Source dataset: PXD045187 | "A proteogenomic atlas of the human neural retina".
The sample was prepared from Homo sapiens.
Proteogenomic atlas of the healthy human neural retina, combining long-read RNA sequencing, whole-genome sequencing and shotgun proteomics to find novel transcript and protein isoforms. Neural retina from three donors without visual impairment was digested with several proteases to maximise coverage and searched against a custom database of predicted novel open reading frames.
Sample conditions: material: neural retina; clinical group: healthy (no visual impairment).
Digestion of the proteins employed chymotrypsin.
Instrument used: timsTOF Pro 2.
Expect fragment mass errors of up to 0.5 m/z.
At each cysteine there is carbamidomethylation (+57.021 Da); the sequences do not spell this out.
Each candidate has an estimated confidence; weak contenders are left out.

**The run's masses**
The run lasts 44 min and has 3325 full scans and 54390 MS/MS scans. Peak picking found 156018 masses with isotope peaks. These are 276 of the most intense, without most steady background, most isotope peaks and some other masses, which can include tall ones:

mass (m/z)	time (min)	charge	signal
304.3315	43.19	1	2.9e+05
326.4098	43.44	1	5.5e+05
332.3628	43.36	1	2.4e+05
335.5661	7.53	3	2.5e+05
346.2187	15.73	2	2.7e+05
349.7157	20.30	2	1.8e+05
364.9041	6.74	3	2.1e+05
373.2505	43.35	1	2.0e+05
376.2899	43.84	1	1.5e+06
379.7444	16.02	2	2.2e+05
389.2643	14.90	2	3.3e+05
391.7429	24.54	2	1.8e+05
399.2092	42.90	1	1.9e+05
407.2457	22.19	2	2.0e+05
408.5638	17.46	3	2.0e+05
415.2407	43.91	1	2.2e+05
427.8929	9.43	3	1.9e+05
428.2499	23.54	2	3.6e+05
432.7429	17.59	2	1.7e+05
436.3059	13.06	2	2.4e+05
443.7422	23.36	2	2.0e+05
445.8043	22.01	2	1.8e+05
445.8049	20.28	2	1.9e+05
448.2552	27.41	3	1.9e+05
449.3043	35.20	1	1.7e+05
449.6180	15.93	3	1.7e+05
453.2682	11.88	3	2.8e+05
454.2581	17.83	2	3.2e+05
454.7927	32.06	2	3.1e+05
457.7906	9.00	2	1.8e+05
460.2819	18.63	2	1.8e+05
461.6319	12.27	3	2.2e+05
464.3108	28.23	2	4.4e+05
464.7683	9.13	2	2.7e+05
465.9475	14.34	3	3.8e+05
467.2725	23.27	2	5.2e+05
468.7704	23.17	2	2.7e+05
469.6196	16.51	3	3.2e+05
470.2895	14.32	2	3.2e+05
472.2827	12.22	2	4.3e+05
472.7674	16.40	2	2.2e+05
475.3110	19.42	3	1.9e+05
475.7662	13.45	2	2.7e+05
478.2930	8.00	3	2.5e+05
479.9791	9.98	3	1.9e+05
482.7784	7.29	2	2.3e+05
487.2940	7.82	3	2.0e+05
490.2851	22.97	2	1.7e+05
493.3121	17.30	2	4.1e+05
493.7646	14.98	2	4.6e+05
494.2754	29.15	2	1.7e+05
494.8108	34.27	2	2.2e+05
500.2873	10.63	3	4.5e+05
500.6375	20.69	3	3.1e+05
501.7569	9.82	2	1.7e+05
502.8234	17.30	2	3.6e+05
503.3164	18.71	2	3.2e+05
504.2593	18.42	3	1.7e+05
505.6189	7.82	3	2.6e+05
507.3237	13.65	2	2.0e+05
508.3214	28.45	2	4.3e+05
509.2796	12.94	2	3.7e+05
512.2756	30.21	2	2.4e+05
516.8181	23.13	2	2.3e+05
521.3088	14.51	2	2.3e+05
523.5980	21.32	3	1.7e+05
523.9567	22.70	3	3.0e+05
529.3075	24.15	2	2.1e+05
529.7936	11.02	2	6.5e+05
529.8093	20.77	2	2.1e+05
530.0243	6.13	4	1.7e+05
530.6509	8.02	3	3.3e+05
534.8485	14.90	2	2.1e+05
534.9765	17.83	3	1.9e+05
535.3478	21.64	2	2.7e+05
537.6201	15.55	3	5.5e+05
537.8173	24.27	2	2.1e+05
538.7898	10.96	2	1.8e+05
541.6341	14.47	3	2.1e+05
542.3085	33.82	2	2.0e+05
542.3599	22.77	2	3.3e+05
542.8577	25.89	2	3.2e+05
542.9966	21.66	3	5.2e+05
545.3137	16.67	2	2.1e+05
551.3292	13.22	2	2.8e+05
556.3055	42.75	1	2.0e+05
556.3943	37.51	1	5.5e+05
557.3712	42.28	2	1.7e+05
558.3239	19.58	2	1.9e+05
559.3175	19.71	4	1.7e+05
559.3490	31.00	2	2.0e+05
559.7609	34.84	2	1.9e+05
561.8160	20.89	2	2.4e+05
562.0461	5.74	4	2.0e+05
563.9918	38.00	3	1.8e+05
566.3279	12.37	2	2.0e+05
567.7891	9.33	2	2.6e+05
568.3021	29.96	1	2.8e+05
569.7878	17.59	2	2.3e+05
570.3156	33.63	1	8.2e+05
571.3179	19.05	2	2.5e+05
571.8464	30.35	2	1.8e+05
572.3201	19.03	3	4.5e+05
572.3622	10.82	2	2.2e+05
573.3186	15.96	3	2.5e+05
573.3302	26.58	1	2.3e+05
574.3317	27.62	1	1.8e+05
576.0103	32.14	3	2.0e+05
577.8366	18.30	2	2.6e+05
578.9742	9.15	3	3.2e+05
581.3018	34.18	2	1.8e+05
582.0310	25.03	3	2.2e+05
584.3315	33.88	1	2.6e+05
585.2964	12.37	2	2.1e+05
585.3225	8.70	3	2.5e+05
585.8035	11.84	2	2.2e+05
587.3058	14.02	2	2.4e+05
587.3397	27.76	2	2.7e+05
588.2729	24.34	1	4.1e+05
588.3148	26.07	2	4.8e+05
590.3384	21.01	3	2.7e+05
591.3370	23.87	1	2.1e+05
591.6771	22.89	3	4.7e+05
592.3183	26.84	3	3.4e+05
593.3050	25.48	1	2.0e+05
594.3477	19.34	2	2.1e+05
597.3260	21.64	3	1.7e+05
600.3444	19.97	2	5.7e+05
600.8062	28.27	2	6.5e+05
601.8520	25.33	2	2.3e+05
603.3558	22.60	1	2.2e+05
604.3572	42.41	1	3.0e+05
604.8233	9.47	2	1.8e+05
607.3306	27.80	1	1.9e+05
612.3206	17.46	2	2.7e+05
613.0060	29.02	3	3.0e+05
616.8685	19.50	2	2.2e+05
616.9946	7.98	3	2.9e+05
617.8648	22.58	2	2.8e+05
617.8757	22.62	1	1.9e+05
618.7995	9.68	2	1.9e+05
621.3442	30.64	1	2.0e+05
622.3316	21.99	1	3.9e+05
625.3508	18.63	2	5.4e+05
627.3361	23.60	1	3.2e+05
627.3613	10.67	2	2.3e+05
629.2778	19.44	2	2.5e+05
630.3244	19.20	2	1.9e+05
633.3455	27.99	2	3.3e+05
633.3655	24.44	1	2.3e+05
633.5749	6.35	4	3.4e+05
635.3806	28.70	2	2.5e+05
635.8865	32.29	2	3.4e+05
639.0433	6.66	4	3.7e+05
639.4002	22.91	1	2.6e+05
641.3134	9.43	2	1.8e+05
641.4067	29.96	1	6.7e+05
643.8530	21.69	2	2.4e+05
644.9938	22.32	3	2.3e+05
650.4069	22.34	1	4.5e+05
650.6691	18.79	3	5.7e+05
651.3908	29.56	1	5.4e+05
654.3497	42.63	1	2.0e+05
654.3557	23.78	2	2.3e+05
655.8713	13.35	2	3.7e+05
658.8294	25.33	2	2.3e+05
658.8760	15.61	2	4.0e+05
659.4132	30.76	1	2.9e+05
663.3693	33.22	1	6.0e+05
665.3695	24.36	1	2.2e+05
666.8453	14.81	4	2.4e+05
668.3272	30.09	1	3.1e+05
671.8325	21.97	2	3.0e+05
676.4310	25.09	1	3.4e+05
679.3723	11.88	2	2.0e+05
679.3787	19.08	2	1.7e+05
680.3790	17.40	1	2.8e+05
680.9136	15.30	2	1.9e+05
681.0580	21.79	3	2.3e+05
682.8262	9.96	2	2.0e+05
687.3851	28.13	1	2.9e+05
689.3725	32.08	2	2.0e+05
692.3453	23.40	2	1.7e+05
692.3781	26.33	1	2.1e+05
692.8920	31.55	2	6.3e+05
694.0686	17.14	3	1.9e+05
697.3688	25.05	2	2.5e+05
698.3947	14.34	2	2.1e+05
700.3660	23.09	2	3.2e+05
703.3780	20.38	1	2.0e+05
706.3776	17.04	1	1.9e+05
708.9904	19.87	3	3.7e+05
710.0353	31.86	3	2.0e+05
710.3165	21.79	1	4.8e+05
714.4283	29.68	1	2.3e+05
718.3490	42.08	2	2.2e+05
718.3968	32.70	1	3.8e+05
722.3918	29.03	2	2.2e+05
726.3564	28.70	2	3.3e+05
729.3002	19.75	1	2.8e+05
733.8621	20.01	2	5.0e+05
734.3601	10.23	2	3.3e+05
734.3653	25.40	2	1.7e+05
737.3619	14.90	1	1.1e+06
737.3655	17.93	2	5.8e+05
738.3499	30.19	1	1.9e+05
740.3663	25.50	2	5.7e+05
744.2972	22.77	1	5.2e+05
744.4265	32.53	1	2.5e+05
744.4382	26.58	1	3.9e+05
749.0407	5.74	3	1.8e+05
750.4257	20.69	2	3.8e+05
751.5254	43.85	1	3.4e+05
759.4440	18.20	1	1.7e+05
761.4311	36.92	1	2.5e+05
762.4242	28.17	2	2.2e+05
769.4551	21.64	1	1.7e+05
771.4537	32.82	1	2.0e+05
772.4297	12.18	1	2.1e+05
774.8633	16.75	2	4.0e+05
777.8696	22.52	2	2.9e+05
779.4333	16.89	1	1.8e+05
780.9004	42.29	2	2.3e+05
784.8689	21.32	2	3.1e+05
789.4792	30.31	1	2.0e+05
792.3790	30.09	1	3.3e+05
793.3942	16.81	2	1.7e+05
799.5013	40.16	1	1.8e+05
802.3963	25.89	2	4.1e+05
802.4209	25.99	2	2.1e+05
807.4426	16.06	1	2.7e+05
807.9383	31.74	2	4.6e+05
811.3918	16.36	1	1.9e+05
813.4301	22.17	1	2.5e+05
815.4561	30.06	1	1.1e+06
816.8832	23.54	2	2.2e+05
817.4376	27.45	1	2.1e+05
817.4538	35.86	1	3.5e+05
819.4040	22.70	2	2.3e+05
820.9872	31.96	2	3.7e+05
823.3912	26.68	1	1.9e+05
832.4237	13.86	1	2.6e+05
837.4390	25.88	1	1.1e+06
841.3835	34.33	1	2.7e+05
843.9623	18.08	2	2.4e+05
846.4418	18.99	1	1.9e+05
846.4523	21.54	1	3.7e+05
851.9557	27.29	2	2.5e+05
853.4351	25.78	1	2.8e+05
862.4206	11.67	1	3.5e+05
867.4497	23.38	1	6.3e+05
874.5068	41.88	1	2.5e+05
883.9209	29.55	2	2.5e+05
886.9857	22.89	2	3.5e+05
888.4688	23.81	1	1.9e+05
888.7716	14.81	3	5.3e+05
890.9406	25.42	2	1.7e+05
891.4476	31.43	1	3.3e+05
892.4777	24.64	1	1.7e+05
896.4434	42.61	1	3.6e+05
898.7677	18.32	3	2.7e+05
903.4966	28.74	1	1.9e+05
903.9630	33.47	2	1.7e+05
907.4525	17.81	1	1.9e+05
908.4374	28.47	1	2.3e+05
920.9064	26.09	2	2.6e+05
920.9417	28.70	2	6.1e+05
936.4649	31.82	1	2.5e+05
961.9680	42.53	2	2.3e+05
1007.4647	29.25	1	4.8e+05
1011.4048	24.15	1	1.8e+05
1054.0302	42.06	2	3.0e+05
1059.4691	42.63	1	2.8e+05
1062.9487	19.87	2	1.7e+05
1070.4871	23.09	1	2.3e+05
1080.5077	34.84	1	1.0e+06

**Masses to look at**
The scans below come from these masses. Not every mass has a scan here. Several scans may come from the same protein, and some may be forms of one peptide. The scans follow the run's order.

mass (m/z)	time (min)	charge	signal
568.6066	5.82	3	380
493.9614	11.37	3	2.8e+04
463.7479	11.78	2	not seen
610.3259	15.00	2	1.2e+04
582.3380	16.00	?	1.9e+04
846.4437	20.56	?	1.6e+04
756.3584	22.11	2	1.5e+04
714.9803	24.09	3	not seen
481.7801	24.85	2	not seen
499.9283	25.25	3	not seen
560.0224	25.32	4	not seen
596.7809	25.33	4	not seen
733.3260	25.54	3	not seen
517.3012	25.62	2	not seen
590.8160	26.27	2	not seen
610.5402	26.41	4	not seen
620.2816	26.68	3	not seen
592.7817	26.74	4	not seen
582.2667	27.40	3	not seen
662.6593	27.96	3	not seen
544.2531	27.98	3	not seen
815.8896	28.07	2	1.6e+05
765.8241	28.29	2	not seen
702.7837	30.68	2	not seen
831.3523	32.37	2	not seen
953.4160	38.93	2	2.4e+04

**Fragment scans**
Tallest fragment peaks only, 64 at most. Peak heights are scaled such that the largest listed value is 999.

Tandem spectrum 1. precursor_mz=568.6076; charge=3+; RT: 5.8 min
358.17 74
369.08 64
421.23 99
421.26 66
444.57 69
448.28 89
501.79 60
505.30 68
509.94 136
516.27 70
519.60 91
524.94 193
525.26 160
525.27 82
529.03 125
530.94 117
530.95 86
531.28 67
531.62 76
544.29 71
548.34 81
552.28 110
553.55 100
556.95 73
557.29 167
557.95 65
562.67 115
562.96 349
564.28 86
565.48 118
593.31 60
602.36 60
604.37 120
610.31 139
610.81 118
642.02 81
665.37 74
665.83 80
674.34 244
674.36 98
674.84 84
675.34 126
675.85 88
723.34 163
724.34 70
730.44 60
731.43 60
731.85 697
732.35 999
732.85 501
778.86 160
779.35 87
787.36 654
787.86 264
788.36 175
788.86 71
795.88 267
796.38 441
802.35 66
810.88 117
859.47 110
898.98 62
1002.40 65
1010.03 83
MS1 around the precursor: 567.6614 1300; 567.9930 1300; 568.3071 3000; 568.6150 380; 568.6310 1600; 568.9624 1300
Peak labels: -
Best match: none found

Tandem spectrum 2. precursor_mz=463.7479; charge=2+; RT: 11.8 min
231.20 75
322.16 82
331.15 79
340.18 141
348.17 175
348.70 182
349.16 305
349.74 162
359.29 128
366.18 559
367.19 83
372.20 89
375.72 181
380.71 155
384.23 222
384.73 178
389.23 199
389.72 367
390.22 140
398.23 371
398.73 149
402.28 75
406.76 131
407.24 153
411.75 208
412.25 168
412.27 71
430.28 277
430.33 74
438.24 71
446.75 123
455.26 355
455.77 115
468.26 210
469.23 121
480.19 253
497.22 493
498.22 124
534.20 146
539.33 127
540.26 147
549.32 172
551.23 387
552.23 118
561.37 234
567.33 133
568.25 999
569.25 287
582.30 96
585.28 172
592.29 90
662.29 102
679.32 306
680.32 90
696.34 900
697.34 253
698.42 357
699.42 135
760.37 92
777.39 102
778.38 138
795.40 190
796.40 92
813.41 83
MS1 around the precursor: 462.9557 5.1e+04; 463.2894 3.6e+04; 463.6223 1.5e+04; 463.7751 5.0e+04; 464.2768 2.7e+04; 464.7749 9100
Peak labels:
y2 +VL 231.20
y3 +K 359.29
y4 +A 430.28
y5 +M 561.37
y6 +H 698.42
y7(2+) +N 406.76
b3 +NNH 366.18
b4 +M 497.22
b5 +A 568.25
b6 +K 696.34
b7 +V 795.40
b7(2+) 398.23
y4-H2O 412.27
b3-H2O 348.17
b3-NH3 349.16
b4-NH3 480.19
b5-NH3 551.23
b6-NH3 679.32
b7-H2O 777.39
b7-NH3 778.38
b3 isotope 367.19
b4 isotope 498.22
b5-NH3 isotope 552.23
b5 isotope 569.25
b6-NH3 isotope 680.32
b6 isotope 697.34
y6 isotope 699.42
b7 isotope 796.40
Best match: NNHMAKVL
Confidence: confident, 99%
From: Creatine kinase B-type (CKB, P12277) (or a close relative)

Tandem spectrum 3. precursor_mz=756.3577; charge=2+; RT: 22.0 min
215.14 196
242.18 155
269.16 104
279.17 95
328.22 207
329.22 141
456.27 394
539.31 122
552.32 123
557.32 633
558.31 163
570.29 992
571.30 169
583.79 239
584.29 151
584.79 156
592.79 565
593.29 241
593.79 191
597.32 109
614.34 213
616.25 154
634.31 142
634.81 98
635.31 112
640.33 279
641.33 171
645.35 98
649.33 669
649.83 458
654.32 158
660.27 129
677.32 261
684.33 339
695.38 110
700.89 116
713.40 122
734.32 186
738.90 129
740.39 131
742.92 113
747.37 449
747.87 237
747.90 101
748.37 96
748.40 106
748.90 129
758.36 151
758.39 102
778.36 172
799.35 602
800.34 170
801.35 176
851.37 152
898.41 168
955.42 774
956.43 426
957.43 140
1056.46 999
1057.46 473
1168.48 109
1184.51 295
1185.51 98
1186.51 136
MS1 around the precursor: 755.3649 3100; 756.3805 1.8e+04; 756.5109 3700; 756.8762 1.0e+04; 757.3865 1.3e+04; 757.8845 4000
Peak labels:
y2 +PY 279.17
y5 +PGH 570.29
y6 +N 684.33
y7 +D 799.35
y8 +V 898.41
y9 +G 955.42
y10 +T 1056.46
y11 +Q 1184.51
y11(2+) 592.79
y12(2+) +I 649.33
b2 +DV 215.14
b3 +I 328.22
b4 +Q 456.27
b5 +T 557.32
b6 +G 614.34
b7 +V 713.40
y5-H2O 552.32
b5-H2O 539.31
b6-NH3 597.32
b7-H2O 695.38
precursor-H2O(2+) 747.37
b5 isotope 558.31
y5 isotope 571.30
y7 isotope 800.34
y9 isotope 956.43
y10 isotope 1057.46
y11 isotope 1185.51
Best match: DVIQTGVDNPGHPY
Confidence: confident, 99%
From: Creatine kinase B-type (CKB, P12277)

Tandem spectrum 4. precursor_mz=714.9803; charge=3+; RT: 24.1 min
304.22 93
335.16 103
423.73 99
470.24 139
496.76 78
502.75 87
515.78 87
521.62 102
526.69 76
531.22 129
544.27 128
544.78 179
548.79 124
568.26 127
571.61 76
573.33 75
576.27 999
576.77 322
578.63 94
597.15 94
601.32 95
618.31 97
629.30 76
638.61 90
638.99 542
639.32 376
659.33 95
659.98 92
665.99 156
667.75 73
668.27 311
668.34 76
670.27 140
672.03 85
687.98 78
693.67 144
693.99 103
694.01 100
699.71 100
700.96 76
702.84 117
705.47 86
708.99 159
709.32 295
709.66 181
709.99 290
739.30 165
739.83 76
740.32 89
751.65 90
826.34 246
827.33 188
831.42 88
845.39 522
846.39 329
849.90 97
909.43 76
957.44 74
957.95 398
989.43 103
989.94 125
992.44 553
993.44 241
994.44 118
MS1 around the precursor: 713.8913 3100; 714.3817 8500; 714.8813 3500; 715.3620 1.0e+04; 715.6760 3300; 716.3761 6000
Peak labels:
y4 531.22
y5 +H 668.27
y6 +A 739.30
y7 +S 826.34
y8(2+) +L 470.24
y10(2+) +PD 576.27
b2 +RF 304.22
b5 +PAE 601.32
b7 +DE 845.39
b8 +F 992.44
b8(2+) 496.76
b11(2+) +PDL 659.33
b12(2+) +S 702.84
b17(2+) 989.94
b12-H2O(2+) 693.99
a5 573.33
precursor-H2O(3+) 709.32
b7 isotope 846.39
b8 isotope 993.44
Best match: RFPAEDEFPDLSAHNNHM(+15.99)
Confidence: confident, 99%
From: Creatine kinase B-type (CKB, P12277)

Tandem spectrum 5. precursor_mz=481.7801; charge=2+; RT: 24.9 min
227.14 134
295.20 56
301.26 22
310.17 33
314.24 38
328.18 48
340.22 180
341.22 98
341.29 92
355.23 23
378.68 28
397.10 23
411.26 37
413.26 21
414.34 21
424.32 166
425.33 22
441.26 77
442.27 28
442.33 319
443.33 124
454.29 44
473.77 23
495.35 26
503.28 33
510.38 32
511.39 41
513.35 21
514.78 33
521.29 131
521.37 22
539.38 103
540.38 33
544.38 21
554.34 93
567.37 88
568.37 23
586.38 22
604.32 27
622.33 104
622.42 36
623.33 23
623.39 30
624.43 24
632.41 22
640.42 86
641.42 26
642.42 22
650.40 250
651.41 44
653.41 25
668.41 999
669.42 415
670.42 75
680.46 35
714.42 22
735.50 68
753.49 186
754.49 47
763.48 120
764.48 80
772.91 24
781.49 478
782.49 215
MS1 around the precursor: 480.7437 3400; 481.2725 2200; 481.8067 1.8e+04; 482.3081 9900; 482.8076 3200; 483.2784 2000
Peak labels:
y2 +LY 295.20
y4 +PE 521.29
y5 +T 622.33
y6 +L 735.50
b3 +KVL 341.29
b4 +T 442.33
b5 +P 539.38
b6 +E 668.41
b7 +L 781.49
y4-H2O 503.28
y5-H2O 604.32
b6-H2O 650.40
b7-H2O 763.48
a4 414.34
a5 511.39
a6 640.42
a7 753.49
y3 or b4-H2O 424.32
b4 isotope 443.33
b5 isotope 540.38
b6 isotope 669.42
b7 isotope 782.49
Best match: KVLTPELY
Confidence: confident, 99%
From: Creatine kinase B-type (CKB, P12277)

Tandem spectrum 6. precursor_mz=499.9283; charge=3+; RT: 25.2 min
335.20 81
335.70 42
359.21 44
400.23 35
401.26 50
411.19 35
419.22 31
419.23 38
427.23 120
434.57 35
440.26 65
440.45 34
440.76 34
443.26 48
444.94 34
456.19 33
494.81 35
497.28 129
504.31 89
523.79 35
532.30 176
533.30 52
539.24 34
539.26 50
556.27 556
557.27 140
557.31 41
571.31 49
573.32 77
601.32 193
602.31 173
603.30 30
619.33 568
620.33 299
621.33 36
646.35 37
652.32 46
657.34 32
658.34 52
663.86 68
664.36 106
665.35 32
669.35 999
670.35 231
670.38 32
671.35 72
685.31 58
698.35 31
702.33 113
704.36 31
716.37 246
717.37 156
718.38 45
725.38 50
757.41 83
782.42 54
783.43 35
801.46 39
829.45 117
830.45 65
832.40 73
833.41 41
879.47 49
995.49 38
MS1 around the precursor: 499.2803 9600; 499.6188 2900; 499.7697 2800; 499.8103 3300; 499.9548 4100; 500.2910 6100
Peak labels:
y3 +DRH 427.23
y4 +E 556.27
y5 +I 669.35
y5(2+) 335.20
y6 +I 782.42
y7 +P 879.47
y7(2+) 440.26
y9(2+) +FD 571.31
b4 504.31
b5 +D 619.33
b6 +P 716.37
b7 +I 829.45
y4-NH3 539.26
y5-NH3 652.32
b5-H2O 601.32
b6-H2O 698.35
y4 isotope 557.27
b5 isotope 620.33
y5 isotope 670.35
y6 isotope 783.43
b7 isotope 830.45
Best match: KDLFDPIIEDRH
Confidence: confident, 99%
From: Creatine kinase B-type (CKB, P12277)

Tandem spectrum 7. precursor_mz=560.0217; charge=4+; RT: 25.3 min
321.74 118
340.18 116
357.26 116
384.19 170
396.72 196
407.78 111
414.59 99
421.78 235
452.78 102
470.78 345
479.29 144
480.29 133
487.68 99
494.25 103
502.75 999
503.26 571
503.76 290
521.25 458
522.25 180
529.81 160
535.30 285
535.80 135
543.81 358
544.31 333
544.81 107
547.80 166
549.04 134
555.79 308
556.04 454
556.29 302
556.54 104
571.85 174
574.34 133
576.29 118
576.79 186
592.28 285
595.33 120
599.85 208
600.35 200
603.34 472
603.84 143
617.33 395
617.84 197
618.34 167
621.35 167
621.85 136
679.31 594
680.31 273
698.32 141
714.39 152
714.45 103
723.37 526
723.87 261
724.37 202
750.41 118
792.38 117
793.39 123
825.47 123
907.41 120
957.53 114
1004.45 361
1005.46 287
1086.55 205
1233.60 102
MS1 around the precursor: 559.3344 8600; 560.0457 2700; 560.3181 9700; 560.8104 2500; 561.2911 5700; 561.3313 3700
Peak labels:
y3 +NNH 384.19
y4 +H 521.25
y5 +A 592.28
y6 +S 679.31
y6(2+) 340.18
y7 +L 792.38
y7(2+) 396.72
y8 +D 907.41
y9 +P 1004.45
y9(2+) 502.75
y10(2+) +F 576.29
y12(2+) +DE 698.32
b5(2+) 321.74
b8 +AED 957.53
b8(2+) 479.29
b9 +E 1086.55
b9(2+) 543.81
b10 +F 1233.60
b10(2+) 617.33
b12(2+) +PD 723.37
b7-NH3 825.47
b12-H2O(2+) 714.39
precursor-H2O(4+) 555.79
y4 isotope 522.25
y6 isotope 680.31
y9 isotope 1005.46
Best match: KLRFPAEDEFPDLSAHNNH
Confidence: confident, 99%
From: Creatine kinase B-type (CKB, P12277)

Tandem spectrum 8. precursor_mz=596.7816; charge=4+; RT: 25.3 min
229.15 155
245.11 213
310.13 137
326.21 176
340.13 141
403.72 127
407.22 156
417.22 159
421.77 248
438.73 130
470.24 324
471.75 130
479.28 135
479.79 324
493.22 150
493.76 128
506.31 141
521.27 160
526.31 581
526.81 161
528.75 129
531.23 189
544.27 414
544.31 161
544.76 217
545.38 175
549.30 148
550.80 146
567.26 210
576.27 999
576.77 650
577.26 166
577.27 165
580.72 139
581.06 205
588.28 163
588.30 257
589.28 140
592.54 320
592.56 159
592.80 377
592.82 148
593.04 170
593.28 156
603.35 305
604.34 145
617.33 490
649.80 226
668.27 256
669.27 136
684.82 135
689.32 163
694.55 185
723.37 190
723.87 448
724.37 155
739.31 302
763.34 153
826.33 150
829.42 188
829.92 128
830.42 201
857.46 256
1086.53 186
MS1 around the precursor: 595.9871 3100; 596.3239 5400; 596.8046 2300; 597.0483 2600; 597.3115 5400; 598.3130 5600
Relative to scan 4, this peptide measures about 241.18 Da heavier. Shared peaks include that scan's y4, y5, y6, y7, y8(2+) and y10(2+). Shifted by that mass, divided by the ion's charge: scan 4's b7 to 1086.53 (b9 here), b8(2+) to 617.33 (b10(2+) here).
Peak labels:
y3 +NHM(+15.99) 417.22
y4 +N 531.23
y5 +H 668.27
y6 +A 739.31
y7 +S 826.33
y8(2+) +L 470.24
y10(2+) +PD 576.27
y11(2+) +F 649.80
b7(2+) 421.77
b8(2+) +D 479.28
b9 +E 1086.53
b9(2+) 544.27
b10(2+) +F 617.33
b12(2+) +PD 723.37
precursor-H2O(4+) 592.54
y5 isotope 669.27
Best match: KLRFPAEDEFPDLSAHNNHM(+15.99)
Confidence: confident, 98%
From: Creatine kinase B-type (CKB, P12277)

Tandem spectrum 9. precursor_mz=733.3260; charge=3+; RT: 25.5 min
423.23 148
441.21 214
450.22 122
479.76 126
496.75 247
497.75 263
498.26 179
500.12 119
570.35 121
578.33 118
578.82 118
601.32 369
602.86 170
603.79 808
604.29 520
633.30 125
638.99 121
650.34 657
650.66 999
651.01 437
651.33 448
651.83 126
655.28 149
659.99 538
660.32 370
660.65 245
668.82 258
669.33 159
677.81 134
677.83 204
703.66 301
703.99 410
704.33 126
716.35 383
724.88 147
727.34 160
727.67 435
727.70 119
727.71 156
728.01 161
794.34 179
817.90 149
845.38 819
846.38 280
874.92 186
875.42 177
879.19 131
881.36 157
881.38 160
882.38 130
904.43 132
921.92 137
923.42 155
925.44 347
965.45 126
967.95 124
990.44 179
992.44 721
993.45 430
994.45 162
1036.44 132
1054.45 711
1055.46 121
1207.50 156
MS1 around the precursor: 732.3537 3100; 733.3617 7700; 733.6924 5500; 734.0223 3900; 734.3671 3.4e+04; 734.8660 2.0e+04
Relative to scan 4, this peptide measures about 55.04 Da heavier. The peaks in common include scan 4's b5, b7, b8 and b8(2+). Moved by the same mass, divided by the ion's charge: that scan's y6 to 794.34 (y7 here), y7 to 881.38 (y8 here), y8(2+) to 497.75 (y9(2+) here), y10(2+) to 603.79 (y11(2+) here).
Peak labels:
y7 794.34
y8 +S 881.38
y8(2+) 441.21
y9(2+) +L 497.75
y11(2+) +PD 603.79
b5 601.32
b6 +D 716.35
b7 +E 845.38
b7(2+) 423.23
b8 +F 992.44
b8(2+) 496.75
b10(2+) +PD 602.86
b17(3+) 660.32
b18(3+) +M 703.99
precursor-H2O(3+) 727.67
b7 isotope 846.38
b8 isotope 993.45
Best match: RFPAEDEFPDLSAHNNHMA
Confidence: probable, 90%
From: Creatine kinase B-type (CKB, P12277)

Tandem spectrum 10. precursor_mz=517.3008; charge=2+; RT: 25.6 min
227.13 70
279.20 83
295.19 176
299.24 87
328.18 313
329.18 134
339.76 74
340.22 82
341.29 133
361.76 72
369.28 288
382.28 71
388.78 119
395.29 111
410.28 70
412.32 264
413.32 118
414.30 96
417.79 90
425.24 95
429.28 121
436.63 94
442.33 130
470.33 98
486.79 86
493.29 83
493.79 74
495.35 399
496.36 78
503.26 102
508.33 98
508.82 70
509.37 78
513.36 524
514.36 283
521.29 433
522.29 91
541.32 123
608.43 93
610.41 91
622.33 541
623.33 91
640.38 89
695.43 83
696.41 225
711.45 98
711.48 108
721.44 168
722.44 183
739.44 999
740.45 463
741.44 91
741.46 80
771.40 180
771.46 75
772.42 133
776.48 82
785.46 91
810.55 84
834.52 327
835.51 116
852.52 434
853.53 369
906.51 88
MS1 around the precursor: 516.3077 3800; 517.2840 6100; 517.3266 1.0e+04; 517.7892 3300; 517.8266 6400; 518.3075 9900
Against scan 5, the neutral mass is about 71.04 Da heavier. Shared peaks include that scan's y2, y4 and y5. Shifted by that mass: scan 5's b3 to 412.32 (b4 here), b4 to 513.36 (b5 here), b5 to 610.41 (b6 here), b6 to 739.44 (b7 here), b7 to 852.52 (b8 here).
Peak labels:
y2 +LY 295.19
y4 +PE 521.29
y5 +T 622.33
y7 +VL 834.52
b3 +AKV 299.24
b4 +L 412.32
b5 +T 513.36
b6 +P 610.41
b7 +E 739.44
b8 +L 852.52
y4-H2O 503.26
b4-NH3 395.29
b5-H2O 495.35
b7-H2O 721.44
b7-NH3 722.44
a7 711.48
precursor-H2O(2+) 508.33
y4 isotope 522.29
y5 isotope 623.33
b7 isotope 740.45
Best match: AKVLTPELY
Confidence: confident, 99%
From: Creatine kinase B-type (CKB, P12277)

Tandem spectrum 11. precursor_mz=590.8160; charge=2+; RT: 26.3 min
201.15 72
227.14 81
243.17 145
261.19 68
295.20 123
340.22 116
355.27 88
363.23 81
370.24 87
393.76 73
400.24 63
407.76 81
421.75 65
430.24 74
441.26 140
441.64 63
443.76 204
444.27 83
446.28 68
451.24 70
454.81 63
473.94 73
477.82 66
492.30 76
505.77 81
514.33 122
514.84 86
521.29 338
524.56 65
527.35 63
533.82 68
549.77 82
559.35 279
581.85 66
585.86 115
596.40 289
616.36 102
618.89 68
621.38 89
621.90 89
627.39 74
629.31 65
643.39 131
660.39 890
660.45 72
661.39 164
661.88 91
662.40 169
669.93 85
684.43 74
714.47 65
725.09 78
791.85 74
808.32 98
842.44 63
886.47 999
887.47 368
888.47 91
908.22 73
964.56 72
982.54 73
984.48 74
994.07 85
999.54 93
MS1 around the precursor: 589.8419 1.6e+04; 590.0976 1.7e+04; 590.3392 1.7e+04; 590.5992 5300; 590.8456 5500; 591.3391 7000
Against scan 10, this peptide measures about 147.03 Da heavier. The peaks in common include scan 10's y2 and y4. Shifted by that mass: that scan's b3 to 446.28 (b4 here), b4 to 559.35 (b5 here), b5 to 660.39 (b6 here), b7 to 886.47 (b8 here), b8 to 999.54 (b9 here).
Peak labels:
y2 +LY 295.20
y4 +PE 521.29
b4 446.28
b5 +L 559.35
b6 +T 660.39
b8 +PE 886.47
b8(2+) 443.76
b9 +L 999.54
b2-H2O 201.15
b6-NH3 643.39
b9-NH3 982.54
precursor-H2O(2+) 581.85
b8 isotope 887.47
Best match: M(+15.99)AKVLTPELY
Confidence: confident, 99%
From: Creatine kinase B-type (CKB, P12277)

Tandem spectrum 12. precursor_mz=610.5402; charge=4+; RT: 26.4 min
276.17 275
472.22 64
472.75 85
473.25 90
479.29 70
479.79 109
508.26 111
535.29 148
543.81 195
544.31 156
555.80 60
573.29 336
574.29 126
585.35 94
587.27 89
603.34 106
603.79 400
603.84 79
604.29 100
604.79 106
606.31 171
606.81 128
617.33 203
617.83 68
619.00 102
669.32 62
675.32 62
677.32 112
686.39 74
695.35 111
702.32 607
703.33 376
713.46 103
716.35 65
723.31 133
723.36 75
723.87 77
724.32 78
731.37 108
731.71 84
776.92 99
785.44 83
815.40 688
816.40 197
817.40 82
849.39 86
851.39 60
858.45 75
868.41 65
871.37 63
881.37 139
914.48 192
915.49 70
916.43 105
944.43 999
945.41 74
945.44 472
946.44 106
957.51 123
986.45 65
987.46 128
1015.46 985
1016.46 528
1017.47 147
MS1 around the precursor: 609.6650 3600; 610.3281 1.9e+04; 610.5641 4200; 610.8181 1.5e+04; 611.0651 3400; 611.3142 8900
Against scan 7, this peptide measures about 202.07 Da heavier. The peaks in common include scan 7's b8, b8(2+) and b10(2+). Moved by the same mass, divided by the ion's charge: that scan's y4 to 723.31 (y6 here), y6 to 881.37 (y8 here), y9(2+) to 603.79 (y11(2+) here), y10(2+) to 677.32 (y12(2+) here).
Peak labels:
y4 472.22
y6 +HN 723.31
y8 +SA 881.37
y11(2+) +PDL 603.79
y12(2+) +F 677.32
b6 713.46
b8 +ED 957.51
b8(2+) 479.29
b10(2+) +EF 617.33
b15(3+) 573.29
precursor-H2O(4+) 606.31
Best match: KLRFPAEDEFPDLSAHNNHMA
Confidence: probable, 90%
From: Creatine kinase B-type (CKB, P12277)

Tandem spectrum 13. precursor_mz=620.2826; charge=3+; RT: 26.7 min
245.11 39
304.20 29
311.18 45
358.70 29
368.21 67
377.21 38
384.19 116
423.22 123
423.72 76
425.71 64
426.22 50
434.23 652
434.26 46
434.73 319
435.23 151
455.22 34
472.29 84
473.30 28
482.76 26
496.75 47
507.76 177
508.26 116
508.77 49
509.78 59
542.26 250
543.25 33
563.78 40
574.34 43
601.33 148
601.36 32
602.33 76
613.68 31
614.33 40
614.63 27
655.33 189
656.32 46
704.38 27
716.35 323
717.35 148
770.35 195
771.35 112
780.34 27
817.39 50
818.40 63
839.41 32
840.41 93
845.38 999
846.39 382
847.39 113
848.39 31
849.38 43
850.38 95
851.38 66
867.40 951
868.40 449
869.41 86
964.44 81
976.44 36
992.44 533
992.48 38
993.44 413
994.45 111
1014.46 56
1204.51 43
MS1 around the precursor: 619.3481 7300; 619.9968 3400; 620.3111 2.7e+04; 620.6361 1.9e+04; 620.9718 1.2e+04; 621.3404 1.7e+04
Against scan 9, this peptide measures about 339.13 Da lighter. The peaks in common include that scan's b5, b6, b7, b7(2+), b8 and b8(2+). Shifted by that mass, divided by the ion's charge: scan 9's y8 to 542.26 (y5 here), y11(2+) to 434.23 (y8(2+) here).
Peak labels:
y3 +HNN 384.19
y5 +SA 542.26
y6 +L 655.33
y7 +D 770.35
y8 +P 867.40
y8(2+) 434.23
y9 +F 1014.46
y9(2+) 507.76
b2 +RF 304.20
b4 +PA 472.29
b5 +E 601.33
b6 +D 716.35
b6(2+) 358.70
b7 +E 845.38
b7(2+) 423.22
b8 +F 992.44
b8(2+) 496.75
b10 +PD 1204.51
y8-H2O 849.38
y8-NH3 850.38
a7 817.39
a8 964.44
b4 isotope 473.30
y5 isotope 543.25
y6 isotope 656.32
b6 isotope 717.35
y7 isotope 771.35
b7 isotope 846.39
y8-NH3 isotope 851.38
y8 isotope 868.40
Best match: RFPAEDEFPDLSAHNN
Confidence: confident, 99%
From: Creatine kinase B-type (CKB, P12277)

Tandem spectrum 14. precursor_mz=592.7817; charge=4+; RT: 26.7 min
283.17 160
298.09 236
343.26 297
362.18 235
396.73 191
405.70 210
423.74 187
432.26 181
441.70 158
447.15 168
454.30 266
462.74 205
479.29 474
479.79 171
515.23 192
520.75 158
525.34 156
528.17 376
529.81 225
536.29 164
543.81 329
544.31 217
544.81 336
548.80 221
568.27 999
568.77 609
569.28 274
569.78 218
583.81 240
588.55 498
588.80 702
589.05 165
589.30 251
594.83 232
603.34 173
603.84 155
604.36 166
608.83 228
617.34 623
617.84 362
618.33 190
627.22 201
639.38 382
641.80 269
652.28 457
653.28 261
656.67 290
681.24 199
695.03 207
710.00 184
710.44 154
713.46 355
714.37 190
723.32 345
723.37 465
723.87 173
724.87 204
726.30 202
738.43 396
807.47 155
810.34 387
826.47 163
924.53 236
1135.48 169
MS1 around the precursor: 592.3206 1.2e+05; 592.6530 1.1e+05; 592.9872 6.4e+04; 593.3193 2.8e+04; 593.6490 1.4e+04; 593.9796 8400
Compared with scan 8, the neutral mass is about 16.00 Da lighter. Recurring here: scan 8's b8(2+), b9(2+) and b10(2+). Moved by the same mass, divided by the ion's charge: scan 8's y4 to 515.23, y5 to 652.28, y6 to 723.32, y7 to 810.34, y10(2+) to 568.27.
Peak labels:
y4 515.23
y5 +H 652.28
y6 +A 723.32
y6(2+) 362.18
y7 +S 810.34
y7(2+) 405.70
y10 +PDL 1135.48
y10(2+) 568.27
y11(2+) +F 641.80
y18(3+) 710.00
b6 713.46
b8(2+) +ED 479.29
b9(2+) +E 543.81
b10(2+) +F 617.34
precursor-H2O(4+) 588.55
b6 isotope 714.37
Best match: KLRFPAEDEFPDLSAHNNHM
Confidence: confident, 99%
From: Creatine kinase B-type (CKB, P12277)

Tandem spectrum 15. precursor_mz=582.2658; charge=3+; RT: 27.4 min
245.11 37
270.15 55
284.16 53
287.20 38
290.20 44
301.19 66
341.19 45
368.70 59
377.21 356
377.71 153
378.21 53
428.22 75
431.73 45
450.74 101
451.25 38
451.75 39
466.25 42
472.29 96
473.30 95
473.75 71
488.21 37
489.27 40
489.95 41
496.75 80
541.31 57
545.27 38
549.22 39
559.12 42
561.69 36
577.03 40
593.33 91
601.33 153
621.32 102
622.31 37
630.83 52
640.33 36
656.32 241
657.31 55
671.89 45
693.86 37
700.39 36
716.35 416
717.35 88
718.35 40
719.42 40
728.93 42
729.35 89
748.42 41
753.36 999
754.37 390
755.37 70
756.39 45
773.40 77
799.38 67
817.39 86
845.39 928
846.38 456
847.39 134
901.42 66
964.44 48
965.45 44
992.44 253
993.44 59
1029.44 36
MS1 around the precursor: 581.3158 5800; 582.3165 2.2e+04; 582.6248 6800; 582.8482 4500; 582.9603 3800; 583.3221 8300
Relative to scan 13, this peptide measures about 114.05 Da lighter. The peaks in common include scan 13's b4, b5, b6, b7, b8 and b8(2+). Moved by the same mass, divided by the ion's charge: scan 13's b6(2+) to 301.19 (b5(2+) here), y3 to 270.15 (y2 here), y5 to 428.22 (y4 here), y6 to 541.31 (y5 here), y7 to 656.32 (y6 here).
Peak labels:
y2 +HN 270.15
y3 +A 341.19
y4 +S 428.22
y5 +L 541.31
y6 +D 656.32
y7 +P 753.36
y7(2+) 377.21
y8(2+) +F 450.74
y9 +E 1029.44
b4 472.29
b5 +E 601.33
b5(2+) 301.19
b6 +D 716.35
b7 +E 845.39
b8 +F 992.44
b8(2+) 496.75
b9(2+) +P 545.27
b2-NH3 287.20
b13-H2O(2+) 729.35
a7 817.39
y6 isotope 657.31
b6 isotope 717.35
y7 isotope 754.37
b7 isotope 846.38
b8 isotope 993.44
Best match: RFPAEDEFPDLSAHN
Confidence: confident, 99%
From: Creatine kinase B-type (CKB, P12277)

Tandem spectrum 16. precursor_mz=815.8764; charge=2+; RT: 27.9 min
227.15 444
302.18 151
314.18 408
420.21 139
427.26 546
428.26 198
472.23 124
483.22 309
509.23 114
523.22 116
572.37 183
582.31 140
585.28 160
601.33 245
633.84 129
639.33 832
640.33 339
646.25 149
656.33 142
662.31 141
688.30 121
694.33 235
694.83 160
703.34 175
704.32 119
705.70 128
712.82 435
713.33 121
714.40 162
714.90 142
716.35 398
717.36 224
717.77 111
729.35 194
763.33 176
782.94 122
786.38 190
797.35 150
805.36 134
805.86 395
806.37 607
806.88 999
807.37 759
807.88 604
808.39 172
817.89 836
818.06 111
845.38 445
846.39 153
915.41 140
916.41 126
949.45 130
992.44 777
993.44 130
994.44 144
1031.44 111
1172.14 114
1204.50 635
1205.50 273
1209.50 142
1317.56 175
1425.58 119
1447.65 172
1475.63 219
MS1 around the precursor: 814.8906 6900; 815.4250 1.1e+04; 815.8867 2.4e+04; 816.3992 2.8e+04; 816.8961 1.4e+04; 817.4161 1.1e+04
Compared with scan 15, the neutral mass is about 114.04 Da lighter. The peaks in common include scan 15's b4, b5, b6, b7 and b8. Shifted by that mass: scan 15's y3 to 227.15 (y2 here), y4 to 314.18 (y3 here), y5 to 427.26 (y4 here), y7 to 639.33 (y6 here), y9 to 915.41 (y8 here).
Peak labels:
y2 +AH 227.15
y3 +S 314.18
y4 +L 427.26
y6 +PD 639.33
y7 +F 786.38
y8 +E 915.41
b4 472.23
b5 +E 601.33
b6 +D 716.35
b7 +E 845.38
b8 +F 992.44
b10 +PD 1204.50
b11 +L 1317.56
b13 +SA 1475.63
a6 688.30
precursor-H2O(2+) 806.88
y4 isotope 428.26
y6 isotope 640.33
b6 isotope 717.36
b7 isotope 846.39
b8 isotope 993.44
b10 isotope 1205.50
Best match: RFPAEDEFPDLSAH
Confidence: confident, 99%
From: Creatine kinase B-type (CKB, P12277)

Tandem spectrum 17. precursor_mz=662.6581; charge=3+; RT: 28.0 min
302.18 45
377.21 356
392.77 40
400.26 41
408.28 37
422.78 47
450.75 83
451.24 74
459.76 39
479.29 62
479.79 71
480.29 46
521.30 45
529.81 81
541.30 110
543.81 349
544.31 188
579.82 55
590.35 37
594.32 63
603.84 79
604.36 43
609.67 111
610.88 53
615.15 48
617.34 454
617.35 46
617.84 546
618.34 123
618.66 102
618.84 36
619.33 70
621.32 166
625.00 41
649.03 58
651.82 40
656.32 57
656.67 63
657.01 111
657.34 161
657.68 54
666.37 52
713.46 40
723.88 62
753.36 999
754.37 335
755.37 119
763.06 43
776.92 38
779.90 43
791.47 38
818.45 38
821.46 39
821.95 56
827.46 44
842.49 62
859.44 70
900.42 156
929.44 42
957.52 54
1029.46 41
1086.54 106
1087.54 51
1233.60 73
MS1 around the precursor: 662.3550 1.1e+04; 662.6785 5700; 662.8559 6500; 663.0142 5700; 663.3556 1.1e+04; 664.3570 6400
Relative to scan 15, the neutral mass is about 241.18 Da heavier. The peaks in common include that scan's y5, y6, y7, y7(2+), y8(2+) and y9. Moved by the same mass: scan 15's b4 to 713.46 (b6 here), b5 to 842.49 (b7 here), b6 to 957.52 (b8 here), b7 to 1086.54 (b9 here), b8 to 1233.60 (b10 here).
Peak labels:
y5 541.30
y6 +D 656.32
y7 +P 753.36
y7(2+) 377.21
y8 +F 900.42
y8(2+) 450.75
y9 +E 1029.46
y16(2+) 929.44
b6 713.46
b7 +E 842.49
b8 +D 957.52
b8(2+) 479.29
b9 +E 1086.54
b9(2+) 543.81
b10 +F 1233.60
b10(2+) 617.34
b13(2+) +PDL 779.90
y7 isotope 754.37
b9 isotope 1087.54
Best match: KLRFPAEDEFPDLSAHN
Confidence: confident, 99%
From: Creatine kinase B-type (CKB, P12277)

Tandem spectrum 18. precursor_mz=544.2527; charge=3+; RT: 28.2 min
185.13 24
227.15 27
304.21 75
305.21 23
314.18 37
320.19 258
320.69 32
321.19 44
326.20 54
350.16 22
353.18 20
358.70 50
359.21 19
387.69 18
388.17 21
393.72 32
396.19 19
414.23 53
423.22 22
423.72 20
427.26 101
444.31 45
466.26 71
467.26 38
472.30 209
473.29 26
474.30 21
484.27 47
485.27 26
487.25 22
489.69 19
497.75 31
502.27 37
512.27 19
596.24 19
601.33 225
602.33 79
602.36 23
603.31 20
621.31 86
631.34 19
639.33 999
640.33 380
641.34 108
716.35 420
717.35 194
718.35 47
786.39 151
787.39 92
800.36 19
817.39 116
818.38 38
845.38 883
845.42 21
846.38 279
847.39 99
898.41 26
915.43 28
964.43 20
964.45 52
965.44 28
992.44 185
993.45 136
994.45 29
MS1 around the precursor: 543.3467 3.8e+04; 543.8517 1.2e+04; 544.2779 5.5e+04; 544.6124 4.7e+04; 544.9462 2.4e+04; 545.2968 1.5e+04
Same neutral mass as scan 16, at another charge and at about the same time. The peaks in common include that scan's b7, b8, y2, y3, y4, y6, y7 and y8.
Peak labels:
y2 +AH 227.15
y3 +S 314.18
y4 +L 427.26
y6 +PD 639.33
y6(2+) 320.19
y7 +F 786.39
y7(2+) 393.72
y8 +E 915.43
b2 +RF 304.21
b4 +PA 472.30
b5 +E 601.33
b6 +D 716.35
b6(2+) 358.70
b7 +E 845.38
b7(2+) 423.22
b8 +F 992.44
y6-H2O 621.31
a4 444.31
a7 817.39
b4 isotope 473.29
b5 isotope 602.33
y6 isotope 640.33
b6 isotope 717.35
y7 isotope 787.39
b8 isotope 993.45
Best match: RFPAEDEFPDLSAH
Confidence: confident, 99%
From: Creatine kinase B-type (CKB, P12277)

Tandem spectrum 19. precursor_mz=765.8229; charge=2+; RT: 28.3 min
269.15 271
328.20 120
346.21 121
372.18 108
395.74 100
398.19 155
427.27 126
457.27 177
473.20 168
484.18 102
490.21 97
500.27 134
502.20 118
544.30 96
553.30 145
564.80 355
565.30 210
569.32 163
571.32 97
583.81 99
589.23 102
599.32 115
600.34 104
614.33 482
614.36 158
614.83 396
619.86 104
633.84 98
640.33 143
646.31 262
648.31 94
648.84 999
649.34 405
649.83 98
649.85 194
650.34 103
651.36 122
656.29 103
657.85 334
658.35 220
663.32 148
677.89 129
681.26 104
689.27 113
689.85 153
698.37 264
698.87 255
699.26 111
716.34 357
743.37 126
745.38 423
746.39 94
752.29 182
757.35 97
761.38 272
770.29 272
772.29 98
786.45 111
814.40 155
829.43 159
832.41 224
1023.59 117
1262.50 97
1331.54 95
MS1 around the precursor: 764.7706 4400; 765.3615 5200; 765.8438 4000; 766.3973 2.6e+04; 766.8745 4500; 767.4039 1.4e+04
Peak labels:
y2 +SY 269.15
y3 +E 398.19
y6 +GDE 699.26
y7 +A 770.29
b3 +IMT 346.21
b5 +VG 502.20
b7 +CV 761.38
b8 +A 832.41
b12 1262.50
y6-H2O 681.26
y7-H2O 752.29
b3-H2O 328.20
b4-H2O 427.27
b5-H2O 484.18
b7-H2O 743.37
b8-H2O 814.40
b13-H2O 1331.54
Best match: IMTVGCVAGDEESY
Confidence: probable, 90%
From: Creatine kinase B-type (CKB, P12277) (or a close relative)

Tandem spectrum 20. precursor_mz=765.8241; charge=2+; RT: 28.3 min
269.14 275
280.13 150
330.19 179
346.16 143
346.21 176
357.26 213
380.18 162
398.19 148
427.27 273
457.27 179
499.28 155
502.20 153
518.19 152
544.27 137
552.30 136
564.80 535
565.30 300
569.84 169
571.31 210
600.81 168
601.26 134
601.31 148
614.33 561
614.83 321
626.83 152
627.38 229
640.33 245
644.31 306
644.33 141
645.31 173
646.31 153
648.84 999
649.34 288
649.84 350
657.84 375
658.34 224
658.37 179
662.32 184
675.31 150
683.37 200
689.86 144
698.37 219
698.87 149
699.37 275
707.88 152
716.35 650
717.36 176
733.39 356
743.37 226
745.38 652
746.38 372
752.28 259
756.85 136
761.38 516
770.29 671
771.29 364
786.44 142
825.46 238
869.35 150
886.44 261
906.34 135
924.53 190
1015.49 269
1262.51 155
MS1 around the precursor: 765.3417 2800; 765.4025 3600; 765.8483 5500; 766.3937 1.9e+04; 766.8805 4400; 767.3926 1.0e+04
The same precursor as scan 19 and at about the same time. The peaks in common include scan 19's b3, b5, b7, b12, y2, y3, y6 and y7.
Peak labels:
y2 +SY 269.14
y3 +E 398.19
y6 +GDE 699.37
y7 +A 770.29
y8 +V 869.35
b3 +IMT 346.21
b5 +VG 502.20
b6 +C 662.32
b7 +V 761.38
b12 1262.51
y3-H2O 380.18
y7-H2O 752.28
b4-H2O 427.27
b6-H2O 644.31
b7-H2O 743.37
precursor-H2O(2+) 756.85
y7 isotope 771.29
Best match: IMTVGCVAGDEESY
Confidence: confident, 99%
From: Creatine kinase B-type (CKB, P12277) (or a close relative)

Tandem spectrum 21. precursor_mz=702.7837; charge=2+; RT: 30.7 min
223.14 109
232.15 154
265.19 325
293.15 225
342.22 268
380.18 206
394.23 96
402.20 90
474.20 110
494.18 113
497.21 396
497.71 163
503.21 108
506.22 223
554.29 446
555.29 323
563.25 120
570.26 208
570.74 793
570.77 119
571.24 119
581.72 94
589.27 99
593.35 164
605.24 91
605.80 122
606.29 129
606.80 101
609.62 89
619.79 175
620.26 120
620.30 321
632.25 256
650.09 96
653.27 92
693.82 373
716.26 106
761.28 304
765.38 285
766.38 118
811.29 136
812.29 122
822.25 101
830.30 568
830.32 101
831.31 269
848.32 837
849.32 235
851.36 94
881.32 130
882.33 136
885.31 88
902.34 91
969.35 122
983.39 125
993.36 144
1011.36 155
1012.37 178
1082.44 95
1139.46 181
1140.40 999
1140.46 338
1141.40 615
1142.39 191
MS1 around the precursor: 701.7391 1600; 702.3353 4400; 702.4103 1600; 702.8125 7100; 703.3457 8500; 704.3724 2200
Peak labels:
y2 +VF 265.19
y3 +E 394.23
y7 902.34
b5 503.21
b6 +E 632.25
b7 +E 761.28
b8 +S 848.32
b9 +Y 1011.36
b10 +E 1140.40
b8-H2O 830.30
b9-H2O 993.36
a2 232.15
a9 983.39
precursor-H2O(2+) 693.82
b8 isotope 849.32
Best match: CVAGDEESYEVF
Confidence: confident, 99%
From: Creatine kinase B-type (CKB, P12277) (or a close relative)

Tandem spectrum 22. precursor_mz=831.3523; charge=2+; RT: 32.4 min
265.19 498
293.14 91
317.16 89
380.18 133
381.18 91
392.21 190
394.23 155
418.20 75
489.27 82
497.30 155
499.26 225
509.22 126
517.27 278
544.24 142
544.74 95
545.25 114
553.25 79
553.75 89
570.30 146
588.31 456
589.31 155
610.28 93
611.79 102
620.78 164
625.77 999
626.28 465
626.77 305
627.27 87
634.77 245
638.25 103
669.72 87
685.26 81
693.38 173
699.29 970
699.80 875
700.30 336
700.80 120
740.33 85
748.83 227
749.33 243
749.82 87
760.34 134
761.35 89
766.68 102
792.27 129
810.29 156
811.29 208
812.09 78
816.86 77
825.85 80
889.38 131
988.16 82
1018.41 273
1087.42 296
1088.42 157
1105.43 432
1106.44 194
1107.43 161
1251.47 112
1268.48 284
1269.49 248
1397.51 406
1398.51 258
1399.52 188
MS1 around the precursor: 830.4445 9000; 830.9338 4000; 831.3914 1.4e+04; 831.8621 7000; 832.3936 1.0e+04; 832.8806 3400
Against scan 21, the neutral mass is about 257.14 Da heavier. The peaks in common include that scan's y2 and y3. Shifted by that mass: scan 21's b5 to 760.34 (b8 here), b6 to 889.38 (b9 here), b7 to 1018.41 (b10 here), b8 to 1105.43 (b11 here), b9 to 1268.48 (b12 here).
Peak labels:
y2 +VF 265.19
y3 +E 394.23
b4 418.20
b5 +V 517.27
b6 +A 588.31
b8 +GD 760.34
b9 +E 889.38
b10 +E 1018.41
b11 +S 1105.43
b11(2+) 553.25
b12 +Y 1268.48
b13 +E 1397.51
y5-H2O 626.28
b5-H2O 499.26
b6-H2O 570.30
b11-H2O 1087.42
a5 489.27
b6 isotope 589.31
b11-H2O isotope 1088.42
b11 isotope 1106.44
b12 isotope 1269.49
b13 isotope 1398.51
Best match: TVGCVAGDEESYEVF
Confidence: confident, 99%
From: Creatine kinase B-type (CKB, P12277) (or a close relative)

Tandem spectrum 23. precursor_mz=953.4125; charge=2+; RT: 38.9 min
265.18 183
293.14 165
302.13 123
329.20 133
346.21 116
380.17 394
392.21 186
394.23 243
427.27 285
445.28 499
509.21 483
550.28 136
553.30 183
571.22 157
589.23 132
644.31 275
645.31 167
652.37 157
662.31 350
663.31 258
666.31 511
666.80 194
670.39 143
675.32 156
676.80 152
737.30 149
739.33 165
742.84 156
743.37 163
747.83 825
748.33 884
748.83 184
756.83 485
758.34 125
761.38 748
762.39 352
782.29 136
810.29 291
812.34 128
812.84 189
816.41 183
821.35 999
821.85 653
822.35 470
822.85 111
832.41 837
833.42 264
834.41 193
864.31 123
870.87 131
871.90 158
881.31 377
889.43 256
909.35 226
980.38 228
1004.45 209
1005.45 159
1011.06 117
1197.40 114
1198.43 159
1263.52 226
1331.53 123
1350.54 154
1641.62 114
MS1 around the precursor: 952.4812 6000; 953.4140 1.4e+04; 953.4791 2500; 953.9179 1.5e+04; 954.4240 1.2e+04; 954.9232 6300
Relative to scan 22, the neutral mass is about 244.12 Da heavier. Shared peaks include that scan's y2 and y3. Shifted by that mass: scan 22's b4 to 662.31 (b6 here), b5 to 761.38 (b7 here), b6 to 832.41 (b8 here), b8 to 1004.45 (b10 here), b13 to 1641.62 (b15 here).
Peak labels:
y2 +VF 265.18
y3 +E 394.23
b3 +IMT 346.21
b4 +V 445.28
b6 +GC 662.31
b7 +V 761.38
b8 +A 832.41
b9 +G 889.43
b10 +D 1004.45
b15 1641.62
b3-NH3 329.20
b4-H2O 427.27
b7-H2O 743.37
b13-H2O 1331.53
y5 or b6-H2O 644.31
b7 isotope 762.39
b8 isotope 833.42
b10 isotope 1005.45
Best match: IMTVGCVAGDEESYEVF
Confidence: confident, 99%
From: Creatine kinase B-type (CKB, P12277) (or a close relative)

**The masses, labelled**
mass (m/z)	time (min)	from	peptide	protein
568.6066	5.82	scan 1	unassigned	-
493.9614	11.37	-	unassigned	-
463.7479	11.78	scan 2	NNHMAKVL	CKB (or a close relative)
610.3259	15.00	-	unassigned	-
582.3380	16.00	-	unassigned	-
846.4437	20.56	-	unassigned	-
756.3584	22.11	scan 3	DVIQTGVDNPGHPY	CKB
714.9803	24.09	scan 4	RFPAEDEFPDLSAHNNHM(+15.99)	CKB
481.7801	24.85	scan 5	KVLTPELY	CKB
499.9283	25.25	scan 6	KDLFDPIIEDRH	CKB
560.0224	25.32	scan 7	KLRFPAEDEFPDLSAHNNH	CKB
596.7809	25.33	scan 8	KLRFPAEDEFPDLSAHNNHM(+15.99)	CKB
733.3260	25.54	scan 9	RFPAEDEFPDLSAHNNHMA	CKB
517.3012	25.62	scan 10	AKVLTPELY	CKB
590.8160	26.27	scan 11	M(+15.99)AKVLTPELY	CKB
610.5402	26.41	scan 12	KLRFPAEDEFPDLSAHNNHMA	CKB
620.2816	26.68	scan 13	RFPAEDEFPDLSAHNN	CKB
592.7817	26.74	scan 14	KLRFPAEDEFPDLSAHNNHM	CKB
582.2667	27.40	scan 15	RFPAEDEFPDLSAHN	CKB
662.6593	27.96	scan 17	KLRFPAEDEFPDLSAHN	CKB
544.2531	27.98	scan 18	RFPAEDEFPDLSAH	CKB
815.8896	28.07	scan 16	RFPAEDEFPDLSAH	CKB
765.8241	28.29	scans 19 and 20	IMTVGCVAGDEESY	CKB (or a close relative)
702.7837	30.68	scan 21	CVAGDEESYEVF	CKB (or a close relative)
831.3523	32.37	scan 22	TVGCVAGDEESYEVF	CKB (or a close relative)
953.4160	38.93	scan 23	IMTVGCVAGDEESYEVF	CKB (or a close relative)

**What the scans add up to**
- Scans 2, 3, 4, 5, 6, 7, 8, 9, 10, 11, 12, 13, 14, 15, 16, 17, 18, 19, 20, 21, 22 and 23: 19 peptides of Creatine kinase B-type (CKB, P12277). These scans cover residues 11-39 and 55-97 of its 381 residues. 5 of the peptides could also come from a close relative.